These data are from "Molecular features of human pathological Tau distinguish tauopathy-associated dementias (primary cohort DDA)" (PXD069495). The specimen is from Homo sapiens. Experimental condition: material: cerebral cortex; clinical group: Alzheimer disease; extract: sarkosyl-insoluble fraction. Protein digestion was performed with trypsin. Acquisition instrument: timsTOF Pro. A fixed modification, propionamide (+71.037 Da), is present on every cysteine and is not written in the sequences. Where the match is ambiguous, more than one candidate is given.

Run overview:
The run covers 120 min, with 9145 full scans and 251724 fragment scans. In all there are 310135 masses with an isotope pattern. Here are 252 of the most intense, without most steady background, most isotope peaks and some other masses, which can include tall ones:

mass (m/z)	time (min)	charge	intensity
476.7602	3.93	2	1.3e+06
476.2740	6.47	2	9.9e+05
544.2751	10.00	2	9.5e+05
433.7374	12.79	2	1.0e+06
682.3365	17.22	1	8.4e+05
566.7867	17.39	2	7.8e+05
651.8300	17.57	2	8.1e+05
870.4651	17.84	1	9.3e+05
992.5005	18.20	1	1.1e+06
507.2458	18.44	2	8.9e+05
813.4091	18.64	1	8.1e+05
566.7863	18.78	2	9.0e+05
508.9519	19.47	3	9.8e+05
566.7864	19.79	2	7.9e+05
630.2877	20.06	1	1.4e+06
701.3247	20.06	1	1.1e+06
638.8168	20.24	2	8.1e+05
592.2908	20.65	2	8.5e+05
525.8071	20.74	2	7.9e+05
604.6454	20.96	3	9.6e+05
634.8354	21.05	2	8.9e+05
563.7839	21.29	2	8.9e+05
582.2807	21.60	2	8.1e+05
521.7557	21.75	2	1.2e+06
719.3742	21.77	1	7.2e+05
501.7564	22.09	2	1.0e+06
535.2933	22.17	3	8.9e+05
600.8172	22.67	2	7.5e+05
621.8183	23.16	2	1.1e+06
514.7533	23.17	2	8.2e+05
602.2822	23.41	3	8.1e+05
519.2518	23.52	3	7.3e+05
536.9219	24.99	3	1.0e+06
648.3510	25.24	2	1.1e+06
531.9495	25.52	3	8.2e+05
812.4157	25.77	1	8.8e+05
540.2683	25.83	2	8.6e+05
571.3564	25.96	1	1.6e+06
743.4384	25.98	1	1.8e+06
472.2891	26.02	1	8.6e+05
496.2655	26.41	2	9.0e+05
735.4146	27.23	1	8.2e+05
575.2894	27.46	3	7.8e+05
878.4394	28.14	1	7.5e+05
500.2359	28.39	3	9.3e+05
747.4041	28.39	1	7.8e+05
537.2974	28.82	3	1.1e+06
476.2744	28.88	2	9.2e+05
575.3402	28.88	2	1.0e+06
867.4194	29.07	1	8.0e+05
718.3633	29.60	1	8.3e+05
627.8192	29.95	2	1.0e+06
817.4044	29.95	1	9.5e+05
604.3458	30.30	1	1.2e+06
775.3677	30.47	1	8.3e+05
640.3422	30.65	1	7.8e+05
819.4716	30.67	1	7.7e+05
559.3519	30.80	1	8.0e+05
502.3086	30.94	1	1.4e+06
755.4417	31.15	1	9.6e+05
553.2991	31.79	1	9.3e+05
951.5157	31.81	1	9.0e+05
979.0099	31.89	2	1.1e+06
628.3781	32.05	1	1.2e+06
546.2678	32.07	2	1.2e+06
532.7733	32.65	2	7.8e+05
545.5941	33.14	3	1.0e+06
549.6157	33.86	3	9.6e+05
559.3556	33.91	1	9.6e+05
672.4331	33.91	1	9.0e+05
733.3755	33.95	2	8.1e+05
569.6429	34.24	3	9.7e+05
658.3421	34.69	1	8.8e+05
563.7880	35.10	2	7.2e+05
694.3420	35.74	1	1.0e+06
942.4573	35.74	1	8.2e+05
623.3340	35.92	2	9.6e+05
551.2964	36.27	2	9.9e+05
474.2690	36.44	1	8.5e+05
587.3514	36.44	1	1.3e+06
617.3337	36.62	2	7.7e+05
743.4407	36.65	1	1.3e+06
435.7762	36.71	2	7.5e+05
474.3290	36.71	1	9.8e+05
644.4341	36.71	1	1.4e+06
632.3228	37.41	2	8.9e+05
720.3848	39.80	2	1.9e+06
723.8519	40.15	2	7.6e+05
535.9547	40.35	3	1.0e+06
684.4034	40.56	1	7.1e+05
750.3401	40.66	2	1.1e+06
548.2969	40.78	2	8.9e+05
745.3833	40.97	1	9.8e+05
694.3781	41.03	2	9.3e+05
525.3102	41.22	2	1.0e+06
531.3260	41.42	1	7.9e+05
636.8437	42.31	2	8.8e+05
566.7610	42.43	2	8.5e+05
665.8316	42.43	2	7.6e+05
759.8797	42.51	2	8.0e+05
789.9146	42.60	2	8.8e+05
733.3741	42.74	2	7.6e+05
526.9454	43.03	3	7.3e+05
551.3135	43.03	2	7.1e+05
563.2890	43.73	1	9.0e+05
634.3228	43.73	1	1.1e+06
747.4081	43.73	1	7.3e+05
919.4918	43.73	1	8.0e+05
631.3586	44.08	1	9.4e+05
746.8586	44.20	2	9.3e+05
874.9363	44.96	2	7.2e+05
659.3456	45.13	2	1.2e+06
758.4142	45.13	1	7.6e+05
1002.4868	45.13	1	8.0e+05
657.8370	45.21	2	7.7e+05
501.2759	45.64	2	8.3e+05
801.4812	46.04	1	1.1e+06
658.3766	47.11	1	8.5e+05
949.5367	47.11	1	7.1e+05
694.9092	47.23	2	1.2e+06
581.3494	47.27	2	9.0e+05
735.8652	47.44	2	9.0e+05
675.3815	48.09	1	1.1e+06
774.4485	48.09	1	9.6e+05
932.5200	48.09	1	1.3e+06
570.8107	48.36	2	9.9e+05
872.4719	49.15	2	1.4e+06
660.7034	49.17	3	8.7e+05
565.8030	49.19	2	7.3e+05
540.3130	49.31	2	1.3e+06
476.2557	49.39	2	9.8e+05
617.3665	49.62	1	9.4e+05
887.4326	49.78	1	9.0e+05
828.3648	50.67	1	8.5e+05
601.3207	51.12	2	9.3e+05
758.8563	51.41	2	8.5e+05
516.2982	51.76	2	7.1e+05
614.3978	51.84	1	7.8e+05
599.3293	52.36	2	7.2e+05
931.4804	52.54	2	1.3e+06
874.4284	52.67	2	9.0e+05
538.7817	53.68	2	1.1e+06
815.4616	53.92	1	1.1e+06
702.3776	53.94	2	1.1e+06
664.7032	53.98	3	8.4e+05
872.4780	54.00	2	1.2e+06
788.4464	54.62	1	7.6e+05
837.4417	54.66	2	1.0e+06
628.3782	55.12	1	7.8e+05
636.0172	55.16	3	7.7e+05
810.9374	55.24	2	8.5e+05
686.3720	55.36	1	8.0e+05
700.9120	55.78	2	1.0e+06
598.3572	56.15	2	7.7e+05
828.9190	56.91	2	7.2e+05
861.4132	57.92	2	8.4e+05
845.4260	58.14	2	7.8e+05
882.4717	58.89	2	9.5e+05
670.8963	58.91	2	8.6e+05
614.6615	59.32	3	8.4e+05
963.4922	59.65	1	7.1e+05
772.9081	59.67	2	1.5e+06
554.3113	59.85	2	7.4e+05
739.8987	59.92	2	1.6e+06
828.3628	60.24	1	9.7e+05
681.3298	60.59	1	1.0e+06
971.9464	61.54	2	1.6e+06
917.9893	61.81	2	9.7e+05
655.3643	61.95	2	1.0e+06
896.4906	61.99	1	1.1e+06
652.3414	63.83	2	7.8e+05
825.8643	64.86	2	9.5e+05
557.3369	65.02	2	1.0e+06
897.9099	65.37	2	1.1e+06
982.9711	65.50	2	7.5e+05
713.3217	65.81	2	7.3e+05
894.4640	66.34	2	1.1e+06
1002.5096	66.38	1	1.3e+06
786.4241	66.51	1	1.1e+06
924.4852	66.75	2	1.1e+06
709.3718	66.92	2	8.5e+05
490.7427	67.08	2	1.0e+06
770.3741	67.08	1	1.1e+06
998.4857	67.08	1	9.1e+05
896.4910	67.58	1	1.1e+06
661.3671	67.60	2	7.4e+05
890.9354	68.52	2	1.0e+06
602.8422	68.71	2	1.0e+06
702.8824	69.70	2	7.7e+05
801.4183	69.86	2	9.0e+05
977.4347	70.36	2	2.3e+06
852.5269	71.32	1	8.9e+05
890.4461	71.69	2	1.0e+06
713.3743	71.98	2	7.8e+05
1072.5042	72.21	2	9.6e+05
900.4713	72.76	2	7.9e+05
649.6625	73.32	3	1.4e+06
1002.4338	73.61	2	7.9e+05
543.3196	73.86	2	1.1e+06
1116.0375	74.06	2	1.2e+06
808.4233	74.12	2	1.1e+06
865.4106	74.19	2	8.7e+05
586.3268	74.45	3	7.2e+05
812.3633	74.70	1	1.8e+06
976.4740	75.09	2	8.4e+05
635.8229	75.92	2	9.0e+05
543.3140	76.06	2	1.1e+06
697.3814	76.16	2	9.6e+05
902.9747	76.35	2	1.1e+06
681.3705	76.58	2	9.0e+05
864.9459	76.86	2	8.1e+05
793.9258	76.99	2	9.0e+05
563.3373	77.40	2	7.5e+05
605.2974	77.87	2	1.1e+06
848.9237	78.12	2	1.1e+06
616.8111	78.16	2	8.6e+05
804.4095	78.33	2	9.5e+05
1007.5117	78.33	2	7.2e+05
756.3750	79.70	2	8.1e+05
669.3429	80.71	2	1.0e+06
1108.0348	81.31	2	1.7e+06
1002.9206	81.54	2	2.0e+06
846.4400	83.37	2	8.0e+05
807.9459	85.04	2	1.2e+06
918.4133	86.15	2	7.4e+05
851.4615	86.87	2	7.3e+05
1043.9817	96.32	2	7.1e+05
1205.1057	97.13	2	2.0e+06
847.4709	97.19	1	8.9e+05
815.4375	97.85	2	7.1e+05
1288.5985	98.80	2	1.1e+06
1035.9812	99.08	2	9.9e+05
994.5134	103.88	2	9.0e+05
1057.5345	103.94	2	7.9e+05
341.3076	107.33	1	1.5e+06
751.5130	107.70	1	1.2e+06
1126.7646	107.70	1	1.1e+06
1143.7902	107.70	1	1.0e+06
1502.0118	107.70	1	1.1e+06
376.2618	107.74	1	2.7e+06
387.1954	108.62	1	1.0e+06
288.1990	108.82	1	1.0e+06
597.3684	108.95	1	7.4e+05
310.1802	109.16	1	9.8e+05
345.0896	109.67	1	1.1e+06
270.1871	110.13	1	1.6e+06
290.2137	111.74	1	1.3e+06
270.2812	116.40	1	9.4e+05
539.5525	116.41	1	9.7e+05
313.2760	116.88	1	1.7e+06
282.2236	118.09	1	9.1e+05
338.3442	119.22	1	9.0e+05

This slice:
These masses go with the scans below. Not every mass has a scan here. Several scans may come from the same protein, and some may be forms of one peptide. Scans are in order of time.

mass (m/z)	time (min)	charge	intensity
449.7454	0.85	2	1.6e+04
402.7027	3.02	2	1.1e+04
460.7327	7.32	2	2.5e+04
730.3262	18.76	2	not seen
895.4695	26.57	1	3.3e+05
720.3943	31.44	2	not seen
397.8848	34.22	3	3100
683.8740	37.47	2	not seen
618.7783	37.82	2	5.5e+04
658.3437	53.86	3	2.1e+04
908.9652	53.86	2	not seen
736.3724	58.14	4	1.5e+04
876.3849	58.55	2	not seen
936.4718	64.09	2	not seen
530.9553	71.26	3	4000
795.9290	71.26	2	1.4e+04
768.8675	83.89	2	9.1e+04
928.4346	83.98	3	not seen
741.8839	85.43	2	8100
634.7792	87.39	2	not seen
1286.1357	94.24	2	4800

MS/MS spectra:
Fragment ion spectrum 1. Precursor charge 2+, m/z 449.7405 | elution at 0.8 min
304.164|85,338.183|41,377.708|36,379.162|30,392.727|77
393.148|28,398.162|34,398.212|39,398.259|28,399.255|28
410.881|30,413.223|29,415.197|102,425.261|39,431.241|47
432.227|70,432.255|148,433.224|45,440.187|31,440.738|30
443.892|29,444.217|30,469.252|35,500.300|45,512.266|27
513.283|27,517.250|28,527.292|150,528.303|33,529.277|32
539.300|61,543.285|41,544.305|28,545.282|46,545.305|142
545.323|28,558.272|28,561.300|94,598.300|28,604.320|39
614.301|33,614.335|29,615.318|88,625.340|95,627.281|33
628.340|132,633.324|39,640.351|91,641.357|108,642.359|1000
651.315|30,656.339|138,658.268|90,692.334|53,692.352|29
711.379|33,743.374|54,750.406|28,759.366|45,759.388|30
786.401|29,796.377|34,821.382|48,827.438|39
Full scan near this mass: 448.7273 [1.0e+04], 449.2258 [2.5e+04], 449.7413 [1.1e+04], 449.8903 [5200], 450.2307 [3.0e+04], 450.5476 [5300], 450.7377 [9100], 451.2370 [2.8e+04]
Ion assignments: 642.359: y_5 | 527.292: y_4-H2O | 545.305: y_4 | 415.197: y_3-NH3 | 625.340: y_5-NH3 | 304.164: y_2 | 432.227: y_3 | 827.438: y_7 | 440.738: parent-H2O++
Ranking:
#1 AGQPLQER (0.99)
From: Apolipoprotein E (APOE, P02649)

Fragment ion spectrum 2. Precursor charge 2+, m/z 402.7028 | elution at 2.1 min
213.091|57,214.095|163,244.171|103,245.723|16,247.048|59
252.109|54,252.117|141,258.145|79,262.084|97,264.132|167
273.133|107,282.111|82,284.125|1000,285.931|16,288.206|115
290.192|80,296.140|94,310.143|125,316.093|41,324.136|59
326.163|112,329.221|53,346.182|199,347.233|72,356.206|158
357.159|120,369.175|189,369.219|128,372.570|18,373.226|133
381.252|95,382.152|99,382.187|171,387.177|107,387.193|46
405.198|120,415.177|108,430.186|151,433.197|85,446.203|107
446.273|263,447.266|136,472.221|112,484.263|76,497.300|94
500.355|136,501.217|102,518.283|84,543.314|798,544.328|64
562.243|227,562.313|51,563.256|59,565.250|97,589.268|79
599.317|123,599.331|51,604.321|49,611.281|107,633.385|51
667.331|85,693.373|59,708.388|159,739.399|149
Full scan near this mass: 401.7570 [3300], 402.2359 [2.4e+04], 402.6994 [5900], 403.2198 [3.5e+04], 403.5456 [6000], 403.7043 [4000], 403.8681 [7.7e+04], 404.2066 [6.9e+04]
Ion assignments: nothing assigned
Ranking: none found

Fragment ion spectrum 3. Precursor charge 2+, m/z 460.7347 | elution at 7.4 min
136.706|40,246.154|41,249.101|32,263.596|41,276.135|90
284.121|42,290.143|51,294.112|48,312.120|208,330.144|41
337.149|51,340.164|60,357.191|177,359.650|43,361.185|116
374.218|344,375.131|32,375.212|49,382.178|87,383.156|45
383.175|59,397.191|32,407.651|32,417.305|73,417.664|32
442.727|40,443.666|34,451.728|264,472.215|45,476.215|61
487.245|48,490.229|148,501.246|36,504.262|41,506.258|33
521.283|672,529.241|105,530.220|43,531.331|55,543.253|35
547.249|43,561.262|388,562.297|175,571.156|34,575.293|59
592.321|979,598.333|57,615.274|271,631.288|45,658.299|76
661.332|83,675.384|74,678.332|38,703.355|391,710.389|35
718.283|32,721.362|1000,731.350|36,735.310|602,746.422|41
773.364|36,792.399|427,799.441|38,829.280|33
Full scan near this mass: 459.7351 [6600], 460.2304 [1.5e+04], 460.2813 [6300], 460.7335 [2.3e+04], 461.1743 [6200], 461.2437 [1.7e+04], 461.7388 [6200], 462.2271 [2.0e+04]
Ion assignments: 721.362: y_6 | 592.321: y_5 | 521.283: y_4 | 792.399: y_7 | 703.355: y_6-H2O | 374.218: y_3 | 451.728: parent-H2O++ | 312.120: b_3-NH3 | 357.191: y_3-NH3 | 361.185: y_6++ | 529.241: b_5-H2O | 276.135: int FQ | 476.215: int EAFQ | 575.293: y_5-NH3 | 383.156: b_4-NH3 | 530.220: b_5-NH3 | 547.249: b_5 | 246.154: y_2 | 504.262: y_4-NH3
Ranking:
#1 QAEAFQAR (0.99)
From: Apolipoprotein E (APOE, P02649)

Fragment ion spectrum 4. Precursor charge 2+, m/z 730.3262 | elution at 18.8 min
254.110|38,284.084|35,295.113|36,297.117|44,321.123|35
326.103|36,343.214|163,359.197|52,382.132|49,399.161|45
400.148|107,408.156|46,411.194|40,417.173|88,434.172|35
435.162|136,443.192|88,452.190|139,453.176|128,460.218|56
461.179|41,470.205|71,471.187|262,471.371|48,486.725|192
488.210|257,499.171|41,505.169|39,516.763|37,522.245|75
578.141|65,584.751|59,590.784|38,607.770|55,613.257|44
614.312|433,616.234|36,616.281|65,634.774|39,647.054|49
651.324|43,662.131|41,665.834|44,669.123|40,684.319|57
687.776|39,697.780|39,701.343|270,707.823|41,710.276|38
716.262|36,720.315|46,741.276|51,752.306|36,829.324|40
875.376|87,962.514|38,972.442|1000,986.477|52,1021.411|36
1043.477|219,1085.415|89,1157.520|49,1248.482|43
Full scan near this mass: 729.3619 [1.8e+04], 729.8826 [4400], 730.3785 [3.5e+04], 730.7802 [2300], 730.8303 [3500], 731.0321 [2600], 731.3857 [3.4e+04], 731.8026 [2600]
Ion assignments: 972.442: y_8 | 614.312: y_5 | 701.343: y_6 | 471.187: b_6-NH3 | 488.210: b_6 | 1043.477: y_9 | 486.725: y_8++ | 343.214: y_3 | 400.148: b_5-NH3 | 417.173: b_5 | 875.376: y_7 | 522.245: y_9++ | 470.205: b_6-H2O | 684.319: y_6-NH3 | 460.218: a_6 | 607.770: y_11++ | 1157.520: y_10 | 399.161: b_5-H2O | 829.324: b_9-NH3 | 634.774: y_12-NH3++
Ranking:
#1 SSAGNAPCSPCPAR (0.99)
From: Ephrin type-B receptor 6 (EPHB6, O15197)

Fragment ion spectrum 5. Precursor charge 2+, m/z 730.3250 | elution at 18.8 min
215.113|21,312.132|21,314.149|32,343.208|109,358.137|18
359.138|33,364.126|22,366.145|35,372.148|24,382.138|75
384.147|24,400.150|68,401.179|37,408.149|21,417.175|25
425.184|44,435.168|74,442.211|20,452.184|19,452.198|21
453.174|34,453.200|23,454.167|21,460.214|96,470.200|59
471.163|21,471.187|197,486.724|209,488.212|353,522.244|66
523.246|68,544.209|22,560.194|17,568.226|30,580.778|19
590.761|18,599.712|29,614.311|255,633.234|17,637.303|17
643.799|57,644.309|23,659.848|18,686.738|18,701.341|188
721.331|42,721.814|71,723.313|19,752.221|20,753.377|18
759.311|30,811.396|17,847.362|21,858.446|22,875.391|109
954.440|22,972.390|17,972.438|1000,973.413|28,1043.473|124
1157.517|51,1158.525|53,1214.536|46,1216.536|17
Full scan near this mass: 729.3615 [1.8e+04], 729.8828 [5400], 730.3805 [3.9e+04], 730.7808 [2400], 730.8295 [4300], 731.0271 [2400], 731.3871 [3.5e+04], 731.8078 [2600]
The same precursor as scan 4 and at about the same time. Shared peaks include scan 4's y_5, y_6, y_7, y_8, y_8++, y_9, y_9++ and y_10.
Ion assignments: 972.438: y_8 | 488.212: b_6 | 614.311: y_5 | 486.724: y_8++ | 471.187: b_6-NH3 | 701.341: y_6 | 1043.473: y_9 | 343.208: y_3 | 875.391: y_7 | 460.214: a_6 | 721.814: parent-NH3++ | 400.150: b_5-NH3 | 522.244: y_9++ | 470.200: b_6-H2O | 1158.525: y_10 M+1 | 1157.517: y_10 | 1214.536: y_11 | 721.331: parent-H2O++ | 359.138: int PCS | 314.149: int AGNA | 568.226: b_7-NH3 | 759.311: b_8 | 417.175: b_5 | 954.440: y_8-H2O
Ranking:
#1 SSAGNAPCSPCPAR (0.99)
From: Ephrin type-B receptor 6 (EPHB6, O15197)

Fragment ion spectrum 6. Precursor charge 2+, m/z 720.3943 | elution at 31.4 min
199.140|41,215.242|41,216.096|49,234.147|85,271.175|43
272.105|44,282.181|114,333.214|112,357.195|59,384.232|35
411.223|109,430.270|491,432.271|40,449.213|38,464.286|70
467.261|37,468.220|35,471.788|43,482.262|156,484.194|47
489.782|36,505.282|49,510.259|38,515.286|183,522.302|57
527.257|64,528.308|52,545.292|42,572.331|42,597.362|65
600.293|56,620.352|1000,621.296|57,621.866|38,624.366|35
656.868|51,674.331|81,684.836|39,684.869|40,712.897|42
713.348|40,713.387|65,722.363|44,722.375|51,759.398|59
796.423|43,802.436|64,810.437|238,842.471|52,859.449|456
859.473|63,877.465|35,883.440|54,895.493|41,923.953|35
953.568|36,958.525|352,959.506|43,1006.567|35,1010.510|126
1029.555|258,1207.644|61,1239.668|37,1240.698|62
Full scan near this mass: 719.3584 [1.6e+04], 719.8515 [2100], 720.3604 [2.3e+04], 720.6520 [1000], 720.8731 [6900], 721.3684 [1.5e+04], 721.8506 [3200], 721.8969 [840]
Ion assignments: 620.352: y_12++ | 430.270: y_4 | 859.449: y_8 | 958.525: y_9 | 1029.555: y_10 | 515.286: y_10++ | 482.262: b_5 | 1010.510: b_10 | 282.181: int PLA | 333.214: y_3 | 411.223: b_4 | 234.147: y_2 | 674.331: y_6 | 802.436: y_7 | 545.292: y_5 | 895.493: b_9 | 684.869: y_13++ | 877.465: b_9-H2O
Ranking:
#1 AEPLAVGKEDPVSK (0.99)
From: G protein-regulated inducer of neurite outgrowth 1 (GPRIN1, Q7Z2K8)

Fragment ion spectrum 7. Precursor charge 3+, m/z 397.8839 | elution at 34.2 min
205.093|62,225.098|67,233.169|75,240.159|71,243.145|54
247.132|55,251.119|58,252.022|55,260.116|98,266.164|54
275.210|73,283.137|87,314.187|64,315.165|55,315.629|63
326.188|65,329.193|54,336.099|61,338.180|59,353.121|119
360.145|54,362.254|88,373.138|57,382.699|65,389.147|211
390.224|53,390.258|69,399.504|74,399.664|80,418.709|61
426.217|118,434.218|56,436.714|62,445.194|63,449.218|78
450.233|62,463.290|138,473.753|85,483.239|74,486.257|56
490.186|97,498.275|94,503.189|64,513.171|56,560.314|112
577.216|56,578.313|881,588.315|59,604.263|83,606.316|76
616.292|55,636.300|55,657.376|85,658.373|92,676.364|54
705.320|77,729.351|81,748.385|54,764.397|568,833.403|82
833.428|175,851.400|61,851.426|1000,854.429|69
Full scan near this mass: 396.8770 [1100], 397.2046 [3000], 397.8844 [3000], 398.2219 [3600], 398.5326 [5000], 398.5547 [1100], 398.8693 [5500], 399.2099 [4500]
Ion assignments: 851.426: y_7 | 578.313: y_5 | 764.397: y_6 | 389.147: int SWD | 463.290: y_4 | 426.217: y_7++ | 560.314: y_5-H2O | 473.753: y_8-H2O++ | 833.403: y_7-H2O | 729.351: b_7 | 275.210: y_2 | 382.699: y_6++ | 315.165: int GGLS
Ranking:
#1 IGGLSWDTSKK (0.98)
From: Heterogeneous nuclear ribonucleoprotein D-like (HNRNPDL, O14979)

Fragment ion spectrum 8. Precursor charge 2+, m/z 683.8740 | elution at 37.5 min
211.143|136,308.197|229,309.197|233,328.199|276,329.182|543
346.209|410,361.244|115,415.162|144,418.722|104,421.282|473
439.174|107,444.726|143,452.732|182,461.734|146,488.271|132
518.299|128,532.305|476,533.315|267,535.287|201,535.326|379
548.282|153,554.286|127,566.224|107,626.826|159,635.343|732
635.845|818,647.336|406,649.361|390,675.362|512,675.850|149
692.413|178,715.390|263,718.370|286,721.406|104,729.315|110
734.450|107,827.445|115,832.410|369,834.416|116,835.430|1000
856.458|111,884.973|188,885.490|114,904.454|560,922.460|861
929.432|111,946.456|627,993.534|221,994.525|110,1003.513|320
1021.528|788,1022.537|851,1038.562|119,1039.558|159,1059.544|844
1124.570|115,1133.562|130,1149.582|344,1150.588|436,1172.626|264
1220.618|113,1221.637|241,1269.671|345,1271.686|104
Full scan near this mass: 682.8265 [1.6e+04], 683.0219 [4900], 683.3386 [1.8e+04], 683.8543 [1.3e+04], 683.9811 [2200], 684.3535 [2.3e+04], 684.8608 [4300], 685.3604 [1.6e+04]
Ion assignments: 835.430: b_8 | 922.460: b_9 | 1022.537: b_10 M+1 | 1059.544: y_10 | 635.845: y_12++ M+1 | 1021.528: b_10 | 635.343: y_12++ | 946.456: y_9 | 904.454: b_9-H2O | 329.182: y_3-NH3 | 675.362: parent-NH3++ | 532.305: y_5 | 421.282: b_4 | 1150.588: b_11 M+1 | 346.209: y_3 | 647.336: y_6 | 649.361: b_6 | 535.326: b_5 | 832.410: y_8 | 1269.671: y_12 | 1149.582: b_11 | 1003.513: b_10-H2O | 718.370: y_7 | 328.199: y_3-H2O | 1172.626: y_11 | 308.197: b_3 | 993.534: a_10 | 626.826: y_12-NH3++ | 211.143: int PL | 518.299: b_5-NH3 | 1220.618: b_12 | 929.432: y_9-NH3
Ranking:
#1 PPLLNNADSVQAK (0.99)
From: Poly [ADP-ribose] polymerase 1 (PARP1, P09874)

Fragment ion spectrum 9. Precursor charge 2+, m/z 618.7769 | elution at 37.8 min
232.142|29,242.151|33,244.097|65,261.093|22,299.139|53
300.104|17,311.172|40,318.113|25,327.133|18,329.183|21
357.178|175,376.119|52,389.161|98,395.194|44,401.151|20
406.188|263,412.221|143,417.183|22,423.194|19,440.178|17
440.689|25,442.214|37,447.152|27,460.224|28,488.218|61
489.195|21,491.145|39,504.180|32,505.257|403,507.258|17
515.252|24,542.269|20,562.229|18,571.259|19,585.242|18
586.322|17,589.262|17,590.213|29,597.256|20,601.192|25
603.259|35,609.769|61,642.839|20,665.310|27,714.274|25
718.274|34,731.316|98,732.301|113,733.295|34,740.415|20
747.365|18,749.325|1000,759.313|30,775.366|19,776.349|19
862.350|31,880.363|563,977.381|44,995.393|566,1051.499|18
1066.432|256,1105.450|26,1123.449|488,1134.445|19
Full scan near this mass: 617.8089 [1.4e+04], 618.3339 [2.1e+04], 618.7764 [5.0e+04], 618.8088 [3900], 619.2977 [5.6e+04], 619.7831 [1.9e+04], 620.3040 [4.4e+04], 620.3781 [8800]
Ion assignments: 749.325: y_6 | 995.393: y_8 | 880.363: y_7 | 1123.449: y_10 | 505.257: y_4 | 406.188: y_3 | 1066.432: y_9 | 357.178: b_4 | 732.301: b_7 | 389.161: y_3-NH3 | 731.316: y_6-H2O | 488.218: b_5 | 609.769: parent-H2O++ | 376.119: int DME | 977.381: y_8-H2O | 491.145: int DMED | 603.259: y_5-NH3 | 242.151: b_3 | 862.350: y_7-H2O | 232.142: y_2 | 460.224: a_5 | 1105.450: y_10-H2O | 440.689: y_7++ | 714.274: b_7-H2O | 318.113: int ADM | 261.093: int ME | 329.183: a_4 | 489.195: y_8-H2O++ | 562.229: y_10++
Ranking:
#1 LGADMEDVCGR (0.99)
From: Apolipoprotein E (APOE, P02649)

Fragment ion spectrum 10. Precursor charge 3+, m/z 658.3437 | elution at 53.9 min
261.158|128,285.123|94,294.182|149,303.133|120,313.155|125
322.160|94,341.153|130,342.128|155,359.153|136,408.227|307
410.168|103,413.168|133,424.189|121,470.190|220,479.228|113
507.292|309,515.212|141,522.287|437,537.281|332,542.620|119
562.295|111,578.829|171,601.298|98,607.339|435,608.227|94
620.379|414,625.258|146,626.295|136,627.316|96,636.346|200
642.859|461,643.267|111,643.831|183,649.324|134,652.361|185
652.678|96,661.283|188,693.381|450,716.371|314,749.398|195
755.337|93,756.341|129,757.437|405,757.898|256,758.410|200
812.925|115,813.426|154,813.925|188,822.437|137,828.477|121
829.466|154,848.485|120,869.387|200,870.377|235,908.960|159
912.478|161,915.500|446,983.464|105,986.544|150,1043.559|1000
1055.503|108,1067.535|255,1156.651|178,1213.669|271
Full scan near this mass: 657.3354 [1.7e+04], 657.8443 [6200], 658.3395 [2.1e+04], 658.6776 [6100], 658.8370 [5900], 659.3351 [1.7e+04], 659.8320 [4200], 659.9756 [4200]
Ion assignments: 1043.559: y_10 | 642.859: y_13++ | 693.381: y_14++ | 915.500: y_8 | 522.287: y_10++ | 607.339: y_12++ | 620.379: y_5 | 757.437: y_6 | 507.292: y_4 | 408.227: y_3 | 1213.669: y_12 | 757.898: y_15++ | 749.398: y_15-NH3++ | 813.925: y_16-NH3++ M+1 | 1156.651: y_11 | 578.829: y_11++ | 908.960: y_18++ | 813.426: y_16-NH3++ | 986.544: y_9 | 294.182: y_2 | 313.155: b_4-H2O | 828.477: y_7 | 303.133: int SSQ | 812.925: y_16-H2O++ | 285.123: int SSQ-H2O
Ranking:
#1 GVSSQETAGIGASAHLVNFK (0.99)
From: Nicotinamide phosphoribosyltransferase (NAMPT, P43490)

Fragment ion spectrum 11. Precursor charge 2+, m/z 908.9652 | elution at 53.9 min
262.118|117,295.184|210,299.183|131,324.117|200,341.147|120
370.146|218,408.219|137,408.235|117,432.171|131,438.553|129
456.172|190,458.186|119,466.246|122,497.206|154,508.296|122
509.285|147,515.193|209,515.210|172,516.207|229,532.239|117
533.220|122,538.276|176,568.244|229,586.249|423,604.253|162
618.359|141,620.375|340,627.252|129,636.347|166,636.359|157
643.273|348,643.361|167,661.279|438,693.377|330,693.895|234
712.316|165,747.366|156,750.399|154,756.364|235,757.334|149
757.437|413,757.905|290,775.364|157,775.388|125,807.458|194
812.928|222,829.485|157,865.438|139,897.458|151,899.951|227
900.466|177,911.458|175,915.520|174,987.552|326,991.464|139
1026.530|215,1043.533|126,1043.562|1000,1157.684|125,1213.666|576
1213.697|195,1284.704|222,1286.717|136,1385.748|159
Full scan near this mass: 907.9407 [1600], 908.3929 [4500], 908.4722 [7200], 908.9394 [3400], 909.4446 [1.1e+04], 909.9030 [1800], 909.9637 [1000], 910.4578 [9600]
Against scan 10, this peptide measures about 156.09 Da lighter. Recurring here: that scan's y_3, y_5, y_6, y_10, y_12, y_14++ and y_15++.
Ion assignments: 1043.562: y_10 | 1213.666: y_12 | 661.279: b_7 | 586.249: b_6-H2O | 757.437: y_6 | 643.273: b_7-H2O | 620.375: y_5 | 693.377: y_14++ | 757.905: y_15++ | 899.951: parent-H2O++ | 812.928: y_16-H2O++ | 1284.704: y_13 | 1026.530: y_10-NH3 | 515.210: b_5-H2O | 604.253: b_6 | 1385.748: y_14 | 757.334: b_8-NH3 | 865.438: y_17++ | 408.219: y_3 | 432.171: b_4 | 533.220: b_5 | 262.118: int NF
Ranking:
#1 SSQETAGIGASAHLVNFK (0.99)
From: Nicotinamide phosphoribosyltransferase (NAMPT, P43490)

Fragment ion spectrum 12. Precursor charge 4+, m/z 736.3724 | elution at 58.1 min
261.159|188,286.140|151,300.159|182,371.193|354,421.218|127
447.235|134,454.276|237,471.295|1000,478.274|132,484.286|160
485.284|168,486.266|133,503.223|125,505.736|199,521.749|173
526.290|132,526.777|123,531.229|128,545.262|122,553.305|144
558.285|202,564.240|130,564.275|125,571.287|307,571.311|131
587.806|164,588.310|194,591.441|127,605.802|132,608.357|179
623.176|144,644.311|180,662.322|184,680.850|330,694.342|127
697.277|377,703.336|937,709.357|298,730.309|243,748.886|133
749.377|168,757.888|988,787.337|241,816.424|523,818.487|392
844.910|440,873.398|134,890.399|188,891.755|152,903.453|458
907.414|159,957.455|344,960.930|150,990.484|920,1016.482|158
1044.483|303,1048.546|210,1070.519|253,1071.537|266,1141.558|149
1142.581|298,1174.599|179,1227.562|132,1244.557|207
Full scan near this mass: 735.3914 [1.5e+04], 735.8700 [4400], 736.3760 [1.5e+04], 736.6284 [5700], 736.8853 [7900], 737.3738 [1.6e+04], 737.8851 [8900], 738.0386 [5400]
Ion assignments: 471.295: y_4 | 757.888: y_14++ | 844.910: y_15++ | 818.487: y_7 | 680.850: y_12++ | 571.287: b_10++ | 709.357: y_13++ | 1048.546: y_9 | 261.159: y_2 | 608.357: y_5 | 521.749: b_9++ | 749.377: y_14-NH3++ | 1141.558: b_10 | 748.886: y_14-H2O++ | 1227.562: b_22-H2O++
Ranking:
#1 LAATEQYHQVLCPGPSQDDPLHPLNK (0.90)
From: Protein-lysine N-trimethyltransferase SMYD5 (SMYD5, Q6GMV2)

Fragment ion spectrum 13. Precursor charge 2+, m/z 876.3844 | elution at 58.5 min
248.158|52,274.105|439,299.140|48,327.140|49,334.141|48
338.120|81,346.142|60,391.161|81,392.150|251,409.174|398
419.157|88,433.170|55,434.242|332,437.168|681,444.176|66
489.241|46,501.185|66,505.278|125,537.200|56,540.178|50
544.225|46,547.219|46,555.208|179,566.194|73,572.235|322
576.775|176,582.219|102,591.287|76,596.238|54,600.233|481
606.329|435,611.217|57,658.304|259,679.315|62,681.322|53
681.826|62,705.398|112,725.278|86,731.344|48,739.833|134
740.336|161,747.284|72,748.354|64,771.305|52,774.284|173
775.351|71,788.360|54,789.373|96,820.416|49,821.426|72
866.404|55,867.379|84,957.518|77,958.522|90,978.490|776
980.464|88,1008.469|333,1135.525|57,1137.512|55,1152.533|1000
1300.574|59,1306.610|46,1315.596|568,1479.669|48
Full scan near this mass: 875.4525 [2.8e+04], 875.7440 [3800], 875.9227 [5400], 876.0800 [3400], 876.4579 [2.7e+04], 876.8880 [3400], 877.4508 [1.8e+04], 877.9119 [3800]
Ion assignments: 1152.533: y_10 | 978.490: y_9 | 437.168: b_4 | 1315.596: y_11 | 600.233: b_5 | 274.105: b_3 | 606.329: y_5 | 409.174: a_4 | 434.242: y_3 | 572.235: a_5 | 658.304: y_11++ | 576.775: y_10++ | 774.284: b_6 | 740.336: y_12++ M+1 | 739.833: y_12++ | 505.278: y_4 | 705.398: y_6 | 582.219: b_5-H2O | 419.157: b_4-H2O | 867.379: parent-H2O++ | 338.120: int YC | 775.351: y_13++ | 501.185: int YYC | 1135.525: y_10-NH3 | 248.158: y_2 | 820.416: y_7
Ranking:
#1 SDAYYCTGDVTAWTK (0.99)
From: Poly [ADP-ribose] polymerase 1 (PARP1, P09874)

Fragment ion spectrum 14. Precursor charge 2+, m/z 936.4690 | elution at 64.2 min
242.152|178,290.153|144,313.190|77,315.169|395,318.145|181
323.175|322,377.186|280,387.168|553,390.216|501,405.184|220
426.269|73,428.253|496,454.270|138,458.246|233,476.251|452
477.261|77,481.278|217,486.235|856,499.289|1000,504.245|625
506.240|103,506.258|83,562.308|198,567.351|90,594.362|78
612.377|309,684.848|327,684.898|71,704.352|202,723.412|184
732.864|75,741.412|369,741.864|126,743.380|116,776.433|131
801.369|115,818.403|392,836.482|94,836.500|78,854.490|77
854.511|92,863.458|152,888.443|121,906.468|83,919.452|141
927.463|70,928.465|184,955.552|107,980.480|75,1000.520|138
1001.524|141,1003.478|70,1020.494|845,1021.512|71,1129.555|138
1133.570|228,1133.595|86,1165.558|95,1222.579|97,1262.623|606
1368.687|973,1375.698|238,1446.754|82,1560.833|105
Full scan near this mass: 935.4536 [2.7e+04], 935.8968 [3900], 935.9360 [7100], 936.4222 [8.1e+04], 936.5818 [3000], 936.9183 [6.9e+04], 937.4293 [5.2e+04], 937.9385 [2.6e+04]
Ion assignments: 1368.687: y_13 | 486.235: b_5-H2O | 504.245: b_5 | 387.168: b_4-H2O | 390.216: y_3 | 476.251: a_5 | 684.848: y_13++ | 405.184: b_4 | 562.308: y_5 | 318.145: b_3 | 863.458: y_8 | 290.153: a_3 | 1001.524: y_9 M+1 | 1000.520: y_9 | 1129.555: y_10 | 776.433: y_7 | 741.864: b_15++ | 743.380: b_8 | 732.864: b_15-H2O++ | 927.463: parent-H2O++
Ranking:
#1 PGYSVPAAEHSTITAWGK (0.99)
From: Nicotinamide phosphoribosyltransferase (NAMPT, P43490)

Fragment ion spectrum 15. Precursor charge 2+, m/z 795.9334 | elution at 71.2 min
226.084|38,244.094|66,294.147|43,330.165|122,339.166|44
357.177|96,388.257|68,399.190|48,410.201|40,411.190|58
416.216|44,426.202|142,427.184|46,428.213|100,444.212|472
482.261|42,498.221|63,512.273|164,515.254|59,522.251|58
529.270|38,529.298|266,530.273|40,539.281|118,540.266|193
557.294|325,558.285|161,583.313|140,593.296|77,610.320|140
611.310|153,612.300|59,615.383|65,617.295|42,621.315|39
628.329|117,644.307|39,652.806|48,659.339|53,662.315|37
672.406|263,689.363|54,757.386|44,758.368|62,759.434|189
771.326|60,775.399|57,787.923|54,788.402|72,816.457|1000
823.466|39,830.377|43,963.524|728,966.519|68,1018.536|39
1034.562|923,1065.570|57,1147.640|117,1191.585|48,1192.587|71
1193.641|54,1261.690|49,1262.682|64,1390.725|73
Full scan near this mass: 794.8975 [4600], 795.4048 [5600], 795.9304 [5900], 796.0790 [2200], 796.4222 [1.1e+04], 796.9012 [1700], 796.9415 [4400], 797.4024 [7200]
Ion assignments: 816.457: y_9 | 1034.562: y_11 | 963.524: y_10 | 444.212: b_4 | 557.294: b_5 | 529.298: a_5 | 672.406: y_7 | 540.266: b_5-NH3 | 759.434: y_8 | 611.310: b_6-NH3 | 426.202: b_4-H2O | 610.320: b_6-H2O | 330.165: b_3 | 539.281: b_5-H2O | 628.329: b_6 | 1147.640: y_12 | 428.213: int ENIA | 357.177: int IEN | 1390.725: y_14 | 388.257: y_3 | 244.094: int EN | 615.383: y_6 | 1262.682: y_13 M+1 | 758.368: b_7-NH3 | 775.399: b_7 | 1261.690: y_13 | 427.184: b_4-NH3 | 757.386: b_7-H2O | 339.166: int IEN-H2O | 416.216: a_4 | 482.261: y_10++
Ranking:
#1 SIENIAFGSGGGLLQK (0.99)
From: Nicotinamide phosphoribosyltransferase (NAMPT, P43490)

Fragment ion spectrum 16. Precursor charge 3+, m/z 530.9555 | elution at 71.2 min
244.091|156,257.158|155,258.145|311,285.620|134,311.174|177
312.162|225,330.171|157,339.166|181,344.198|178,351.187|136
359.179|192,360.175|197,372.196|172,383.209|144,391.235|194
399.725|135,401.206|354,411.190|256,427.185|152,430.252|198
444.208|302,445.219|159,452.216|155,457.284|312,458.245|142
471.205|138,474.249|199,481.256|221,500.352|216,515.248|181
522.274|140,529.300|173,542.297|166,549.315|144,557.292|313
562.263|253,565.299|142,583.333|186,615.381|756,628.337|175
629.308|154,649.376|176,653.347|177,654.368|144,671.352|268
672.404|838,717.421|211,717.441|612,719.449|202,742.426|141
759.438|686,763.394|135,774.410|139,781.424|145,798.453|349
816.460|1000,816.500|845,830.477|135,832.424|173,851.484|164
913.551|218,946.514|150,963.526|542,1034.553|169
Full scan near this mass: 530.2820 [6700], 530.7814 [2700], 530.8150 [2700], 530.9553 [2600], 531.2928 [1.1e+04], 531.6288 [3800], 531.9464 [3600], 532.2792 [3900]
The same neutral mass as scan 15, at another charge and at about the same time. Shared peaks include that scan's b_5, b_6, y_6, y_7, y_8, y_9, y_10 and y_11.
Ion assignments: 816.460: y_9 | 672.404: y_7 | 615.381: y_6 | 759.438: y_8 | 963.526: y_10 | 798.453: y_9-H2O | 557.292: b_5 | 258.145: y_2-NH3 | 444.208: b_4 | 312.162: b_3-H2O | 628.337: b_6 | 529.300: a_5 | 832.424: b_8 | 1034.553: y_11 | 330.171: b_3 | 244.091: int EN | 257.158: y_2-H2O | 427.185: b_4-NH3 | 946.514: y_10-NH3 | 399.725: y_9-H2O++
Ranking:
#1 SIENIAFGSGGGLLQK (0.99)
From: Nicotinamide phosphoribosyltransferase (NAMPT, P43490)

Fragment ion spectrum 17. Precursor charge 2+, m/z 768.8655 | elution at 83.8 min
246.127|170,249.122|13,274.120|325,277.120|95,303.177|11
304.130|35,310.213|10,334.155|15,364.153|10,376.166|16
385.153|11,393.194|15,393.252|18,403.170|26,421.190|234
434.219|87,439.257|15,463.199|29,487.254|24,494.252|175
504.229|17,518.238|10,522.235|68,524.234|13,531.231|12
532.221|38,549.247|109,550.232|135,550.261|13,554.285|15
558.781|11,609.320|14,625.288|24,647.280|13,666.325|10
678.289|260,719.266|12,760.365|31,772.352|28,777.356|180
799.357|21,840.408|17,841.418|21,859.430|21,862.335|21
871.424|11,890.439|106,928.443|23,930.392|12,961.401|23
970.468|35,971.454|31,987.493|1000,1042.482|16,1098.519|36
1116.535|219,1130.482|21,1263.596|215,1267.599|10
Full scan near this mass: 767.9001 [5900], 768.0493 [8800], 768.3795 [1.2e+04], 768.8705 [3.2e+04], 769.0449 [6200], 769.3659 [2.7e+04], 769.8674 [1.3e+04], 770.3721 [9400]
Ion assignments: 987.493: y_8 | 274.120: b_2 | 678.289: y_5 | 421.190: b_3 | 1116.535: y_9 | 1263.596: y_10 | 777.356: y_6 | 494.252: y_8++ | 246.127: a_2 | 550.232: b_4 | 549.247: y_4 | 890.439: y_7 | 277.120: int FE | 434.219: y_3 | 522.235: a_4 | 532.221: b_4-H2O | 1098.519: y_9-H2O | 970.468: b_8-H2O | 760.365: b_6 | 463.199: int WFE | 403.170: b_3-H2O | 487.254: int FEPL | 841.418: b_7-H2O | 859.430: b_7 | 393.194: a_3 | 334.155: int WF | 554.285: int PLVED | 439.257: int EPLV | 550.261: y_9-NH3++ | 647.280: b_5 | 249.122: int FE-CO | 531.231: y_4-H2O | 558.781: y_9++ | 303.177: y_2 | 310.213: int PLV
Ranking:
#1 SWFEPLVEDMQR (0.99)
From: Apolipoprotein E (APOE, P02649)
Probably mixed in: ASSHSTDLMEAMAMGSVEASYK, charge 3, m/z 768.34; its peaks: 799.357: b_8 | 840.408: y_8 | 930.392: b_9 | 971.454: y_9 | 1042.482: y_10 | 1130.482: b_11

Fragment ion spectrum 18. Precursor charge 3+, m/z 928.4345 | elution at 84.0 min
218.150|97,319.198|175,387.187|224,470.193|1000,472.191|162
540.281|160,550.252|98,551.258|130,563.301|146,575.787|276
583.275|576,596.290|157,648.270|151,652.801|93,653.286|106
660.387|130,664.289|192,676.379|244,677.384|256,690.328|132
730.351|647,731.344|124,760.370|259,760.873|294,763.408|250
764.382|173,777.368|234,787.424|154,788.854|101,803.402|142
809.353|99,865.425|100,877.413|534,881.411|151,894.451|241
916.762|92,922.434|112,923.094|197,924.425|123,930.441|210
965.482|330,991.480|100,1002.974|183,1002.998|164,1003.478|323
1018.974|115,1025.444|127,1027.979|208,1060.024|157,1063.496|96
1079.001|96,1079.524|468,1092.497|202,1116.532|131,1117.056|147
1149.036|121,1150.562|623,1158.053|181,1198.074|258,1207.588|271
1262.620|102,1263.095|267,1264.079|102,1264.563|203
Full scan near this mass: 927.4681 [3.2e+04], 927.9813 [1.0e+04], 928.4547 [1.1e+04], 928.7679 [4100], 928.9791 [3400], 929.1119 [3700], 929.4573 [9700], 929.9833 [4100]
Ion assignments: 1150.562: y_12 | 1079.524: y_11 | 575.787: y_12++ | 1207.588: y_13 | 1263.095: y_26++ | 763.408: y_7 | 540.281: y_11++ | 1060.024: y_22++ | 731.344: y_16-NH3++ | 922.434: parent-H2O+++ | 653.286: b_12++ | 788.854: b_15++ | 991.480: y_10-NH3
Ranking:
#1 EEDPGHALEETPPSSGAAGSTTSTGKNR (0.90)
From: Homeobox protein GBX-2 (GBX2, P52951)

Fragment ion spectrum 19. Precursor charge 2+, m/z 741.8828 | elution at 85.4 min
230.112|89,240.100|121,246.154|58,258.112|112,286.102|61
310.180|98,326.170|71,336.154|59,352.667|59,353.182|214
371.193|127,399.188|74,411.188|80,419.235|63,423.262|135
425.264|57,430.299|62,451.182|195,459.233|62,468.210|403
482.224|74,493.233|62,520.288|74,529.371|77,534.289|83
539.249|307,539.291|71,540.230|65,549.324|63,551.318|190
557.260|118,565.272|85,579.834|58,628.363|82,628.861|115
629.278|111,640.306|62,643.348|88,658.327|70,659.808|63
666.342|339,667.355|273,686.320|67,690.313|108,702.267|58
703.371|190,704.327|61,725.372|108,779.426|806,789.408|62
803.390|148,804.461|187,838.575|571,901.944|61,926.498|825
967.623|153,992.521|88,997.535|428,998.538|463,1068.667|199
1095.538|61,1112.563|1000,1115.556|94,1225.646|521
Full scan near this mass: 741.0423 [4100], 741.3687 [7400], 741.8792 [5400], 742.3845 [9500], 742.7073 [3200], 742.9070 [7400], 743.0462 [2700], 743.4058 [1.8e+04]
Ion assignments: 1112.563: y_9 | 926.498: y_7 | 779.426: y_6 | 1225.646: y_10 | 998.538: y_8 M+1 | 997.535: y_8 | 468.210: b_4-H2O | 666.342: y_5 | 539.249: b_5-H2O | 353.182: b_3-H2O | 551.318: y_4 | 423.262: y_3 | 371.193: b_3 | 240.100: b_2-H2O | 557.260: b_5 | 258.112: b_2 | 310.180: y_2 | 230.112: a_2 | 534.289: y_4-NH3 | 686.320: b_6-H2O | 540.230: b_5-NH3 | 704.327: b_6 | 1095.538: y_9-NH3
Ranking:
#1 EQLDAFIDQLYK (0.99)
From: Protein-lysine N-trimethyltransferase SMYD5 (SMYD5, Q6GMV2)

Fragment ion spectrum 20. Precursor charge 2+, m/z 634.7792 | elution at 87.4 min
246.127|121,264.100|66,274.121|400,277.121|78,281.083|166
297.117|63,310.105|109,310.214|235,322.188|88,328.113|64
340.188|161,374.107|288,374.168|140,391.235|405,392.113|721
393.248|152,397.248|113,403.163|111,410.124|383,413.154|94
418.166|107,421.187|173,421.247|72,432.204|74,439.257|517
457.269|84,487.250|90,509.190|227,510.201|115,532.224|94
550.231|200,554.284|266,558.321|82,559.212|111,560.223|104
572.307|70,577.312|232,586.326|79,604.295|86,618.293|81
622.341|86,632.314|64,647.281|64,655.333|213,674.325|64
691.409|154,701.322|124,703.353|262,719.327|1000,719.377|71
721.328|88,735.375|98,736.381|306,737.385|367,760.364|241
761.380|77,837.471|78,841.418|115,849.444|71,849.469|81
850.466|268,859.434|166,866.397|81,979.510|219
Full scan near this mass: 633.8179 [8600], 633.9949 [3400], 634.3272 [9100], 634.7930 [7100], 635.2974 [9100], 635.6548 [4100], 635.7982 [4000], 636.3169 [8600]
Against scan 17, the neutral mass is about 268.17 Da lighter. Shared peaks include scan 17's b_2, b_3, b_4, b_5, b_6 and b_7. Moved by the same mass: scan 17's y_5 to 410.124 (y_3 here), y_6 to 509.190 (y_4 here), y_8 to 719.327 (y_6 here).
Ion assignments: 719.327: y_6 | 392.113: y_3-H2O | 439.257: int EPLV | 274.121: b_2 | 410.124: y_3 | 554.284: int PLVED | 760.364: b_6 | 310.214: int PLV | 509.190: y_4 | 655.333: y_6-CH4SO | 550.231: b_4 | 421.187: b_3 | 281.083: y_2 | 859.434: b_7 | 340.188: int EPL | 374.168: int FEP | 701.322: y_6-H2O | 246.127: a_2 | 841.418: b_7-H2O | 532.224: b_4-H2O | 647.281: b_5
Ranking:
#1 SWFEPLVEDM[Oxidation] (0.99)
From: Apolipoprotein E (APOE, P02649)

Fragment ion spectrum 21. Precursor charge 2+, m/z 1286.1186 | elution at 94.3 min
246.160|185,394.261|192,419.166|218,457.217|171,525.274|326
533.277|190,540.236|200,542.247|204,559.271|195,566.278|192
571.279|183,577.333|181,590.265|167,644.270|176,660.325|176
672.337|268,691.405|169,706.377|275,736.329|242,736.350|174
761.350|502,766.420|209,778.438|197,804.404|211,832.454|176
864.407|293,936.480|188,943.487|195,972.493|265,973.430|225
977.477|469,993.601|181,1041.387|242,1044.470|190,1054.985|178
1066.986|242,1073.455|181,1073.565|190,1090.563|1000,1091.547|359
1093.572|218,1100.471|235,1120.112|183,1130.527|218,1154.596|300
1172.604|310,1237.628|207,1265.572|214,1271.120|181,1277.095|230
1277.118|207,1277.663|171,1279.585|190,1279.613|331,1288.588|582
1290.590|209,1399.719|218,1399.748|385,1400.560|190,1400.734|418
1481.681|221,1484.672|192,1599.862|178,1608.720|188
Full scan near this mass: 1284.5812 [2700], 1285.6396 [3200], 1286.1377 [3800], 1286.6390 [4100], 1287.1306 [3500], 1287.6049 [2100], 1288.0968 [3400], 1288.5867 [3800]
Ion assignments: 1090.563: b_11 | 977.477: b_10 | 864.407: b_9 | 672.337: b_7-CH4SO | 736.329: b_7 | 1481.681: y_12 | 1277.118: parent-H2O++ | 778.438: y_7 | 691.405: y_6
Ranking:
#1 VADGM[Oxidation]VFGALLPCEECSGQLVFK (0.90)
From: Poly [ADP-ribose] polymerase 1 (PARP1, P09874)

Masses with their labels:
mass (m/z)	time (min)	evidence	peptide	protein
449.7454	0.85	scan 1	AGQPLQER	APOE
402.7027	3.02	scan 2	no label	-
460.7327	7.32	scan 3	QAEAFQAR	APOE
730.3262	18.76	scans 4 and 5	SSAGNAPCSPCPAR	EPHB6
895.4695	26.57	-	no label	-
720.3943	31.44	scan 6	AEPLAVGKEDPVSK	GPRIN1
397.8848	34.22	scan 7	IGGLSWDTSKK	HNRNPDL
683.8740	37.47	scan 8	PPLLNNADSVQAK	PARP1
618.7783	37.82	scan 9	LGADMEDVCGR	APOE
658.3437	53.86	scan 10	GVSSQETAGIGASAHLVNFK	NAMPT
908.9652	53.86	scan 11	SSQETAGIGASAHLVNFK	NAMPT
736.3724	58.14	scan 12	LAATEQYHQVLCPGPSQDDPLHPLNK	SMYD5
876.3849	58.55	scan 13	SDAYYCTGDVTAWTK	PARP1
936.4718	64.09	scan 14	PGYSVPAAEHSTITAWGK	NAMPT
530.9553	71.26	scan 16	SIENIAFGSGGGLLQK	NAMPT
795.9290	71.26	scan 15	SIENIAFGSGGGLLQK	NAMPT
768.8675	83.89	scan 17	SWFEPLVEDMQR	APOE
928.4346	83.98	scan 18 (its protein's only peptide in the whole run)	EEDPGHALEETPPSSGAAGSTTSTGKNR	GBX2 (rests on one peptide)
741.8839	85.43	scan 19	EQLDAFIDQLYK	SMYD5
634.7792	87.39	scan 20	SWFEPLVEDM[Oxidation]	APOE
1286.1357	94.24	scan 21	VADGM[Oxidation]VFGALLPCEECSGQLVFK	PARP1

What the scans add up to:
- Scans 1, 3, 9, 17 and 20: 5 peptides of Apolipoprotein E (APOE, P02649). These scans cover residues 122-132, 217-224, 271-278 and 281-292 of its 317 residues.
- Scans 8, 13 and 21: 3 peptides of Poly [ADP-ribose] polymerase 1 (PARP1, P09874). These scans cover residues 283-320 and 749-761 of its 1014 residues.
- Scans 10, 11, 14, 15 and 16: 4 peptides of Nicotinamide phosphoribosyltransferase (NAMPT, P43490). These scans cover residues 197-216, 238-255 and 374-389 of its 491 residues.
- Scans 12 and 19: 2 peptides of Protein-lysine N-trimethyltransferase SMYD5 (SMYD5, Q6GMV2). These scans cover residues 125-150 and 279-290 of its 418 residues.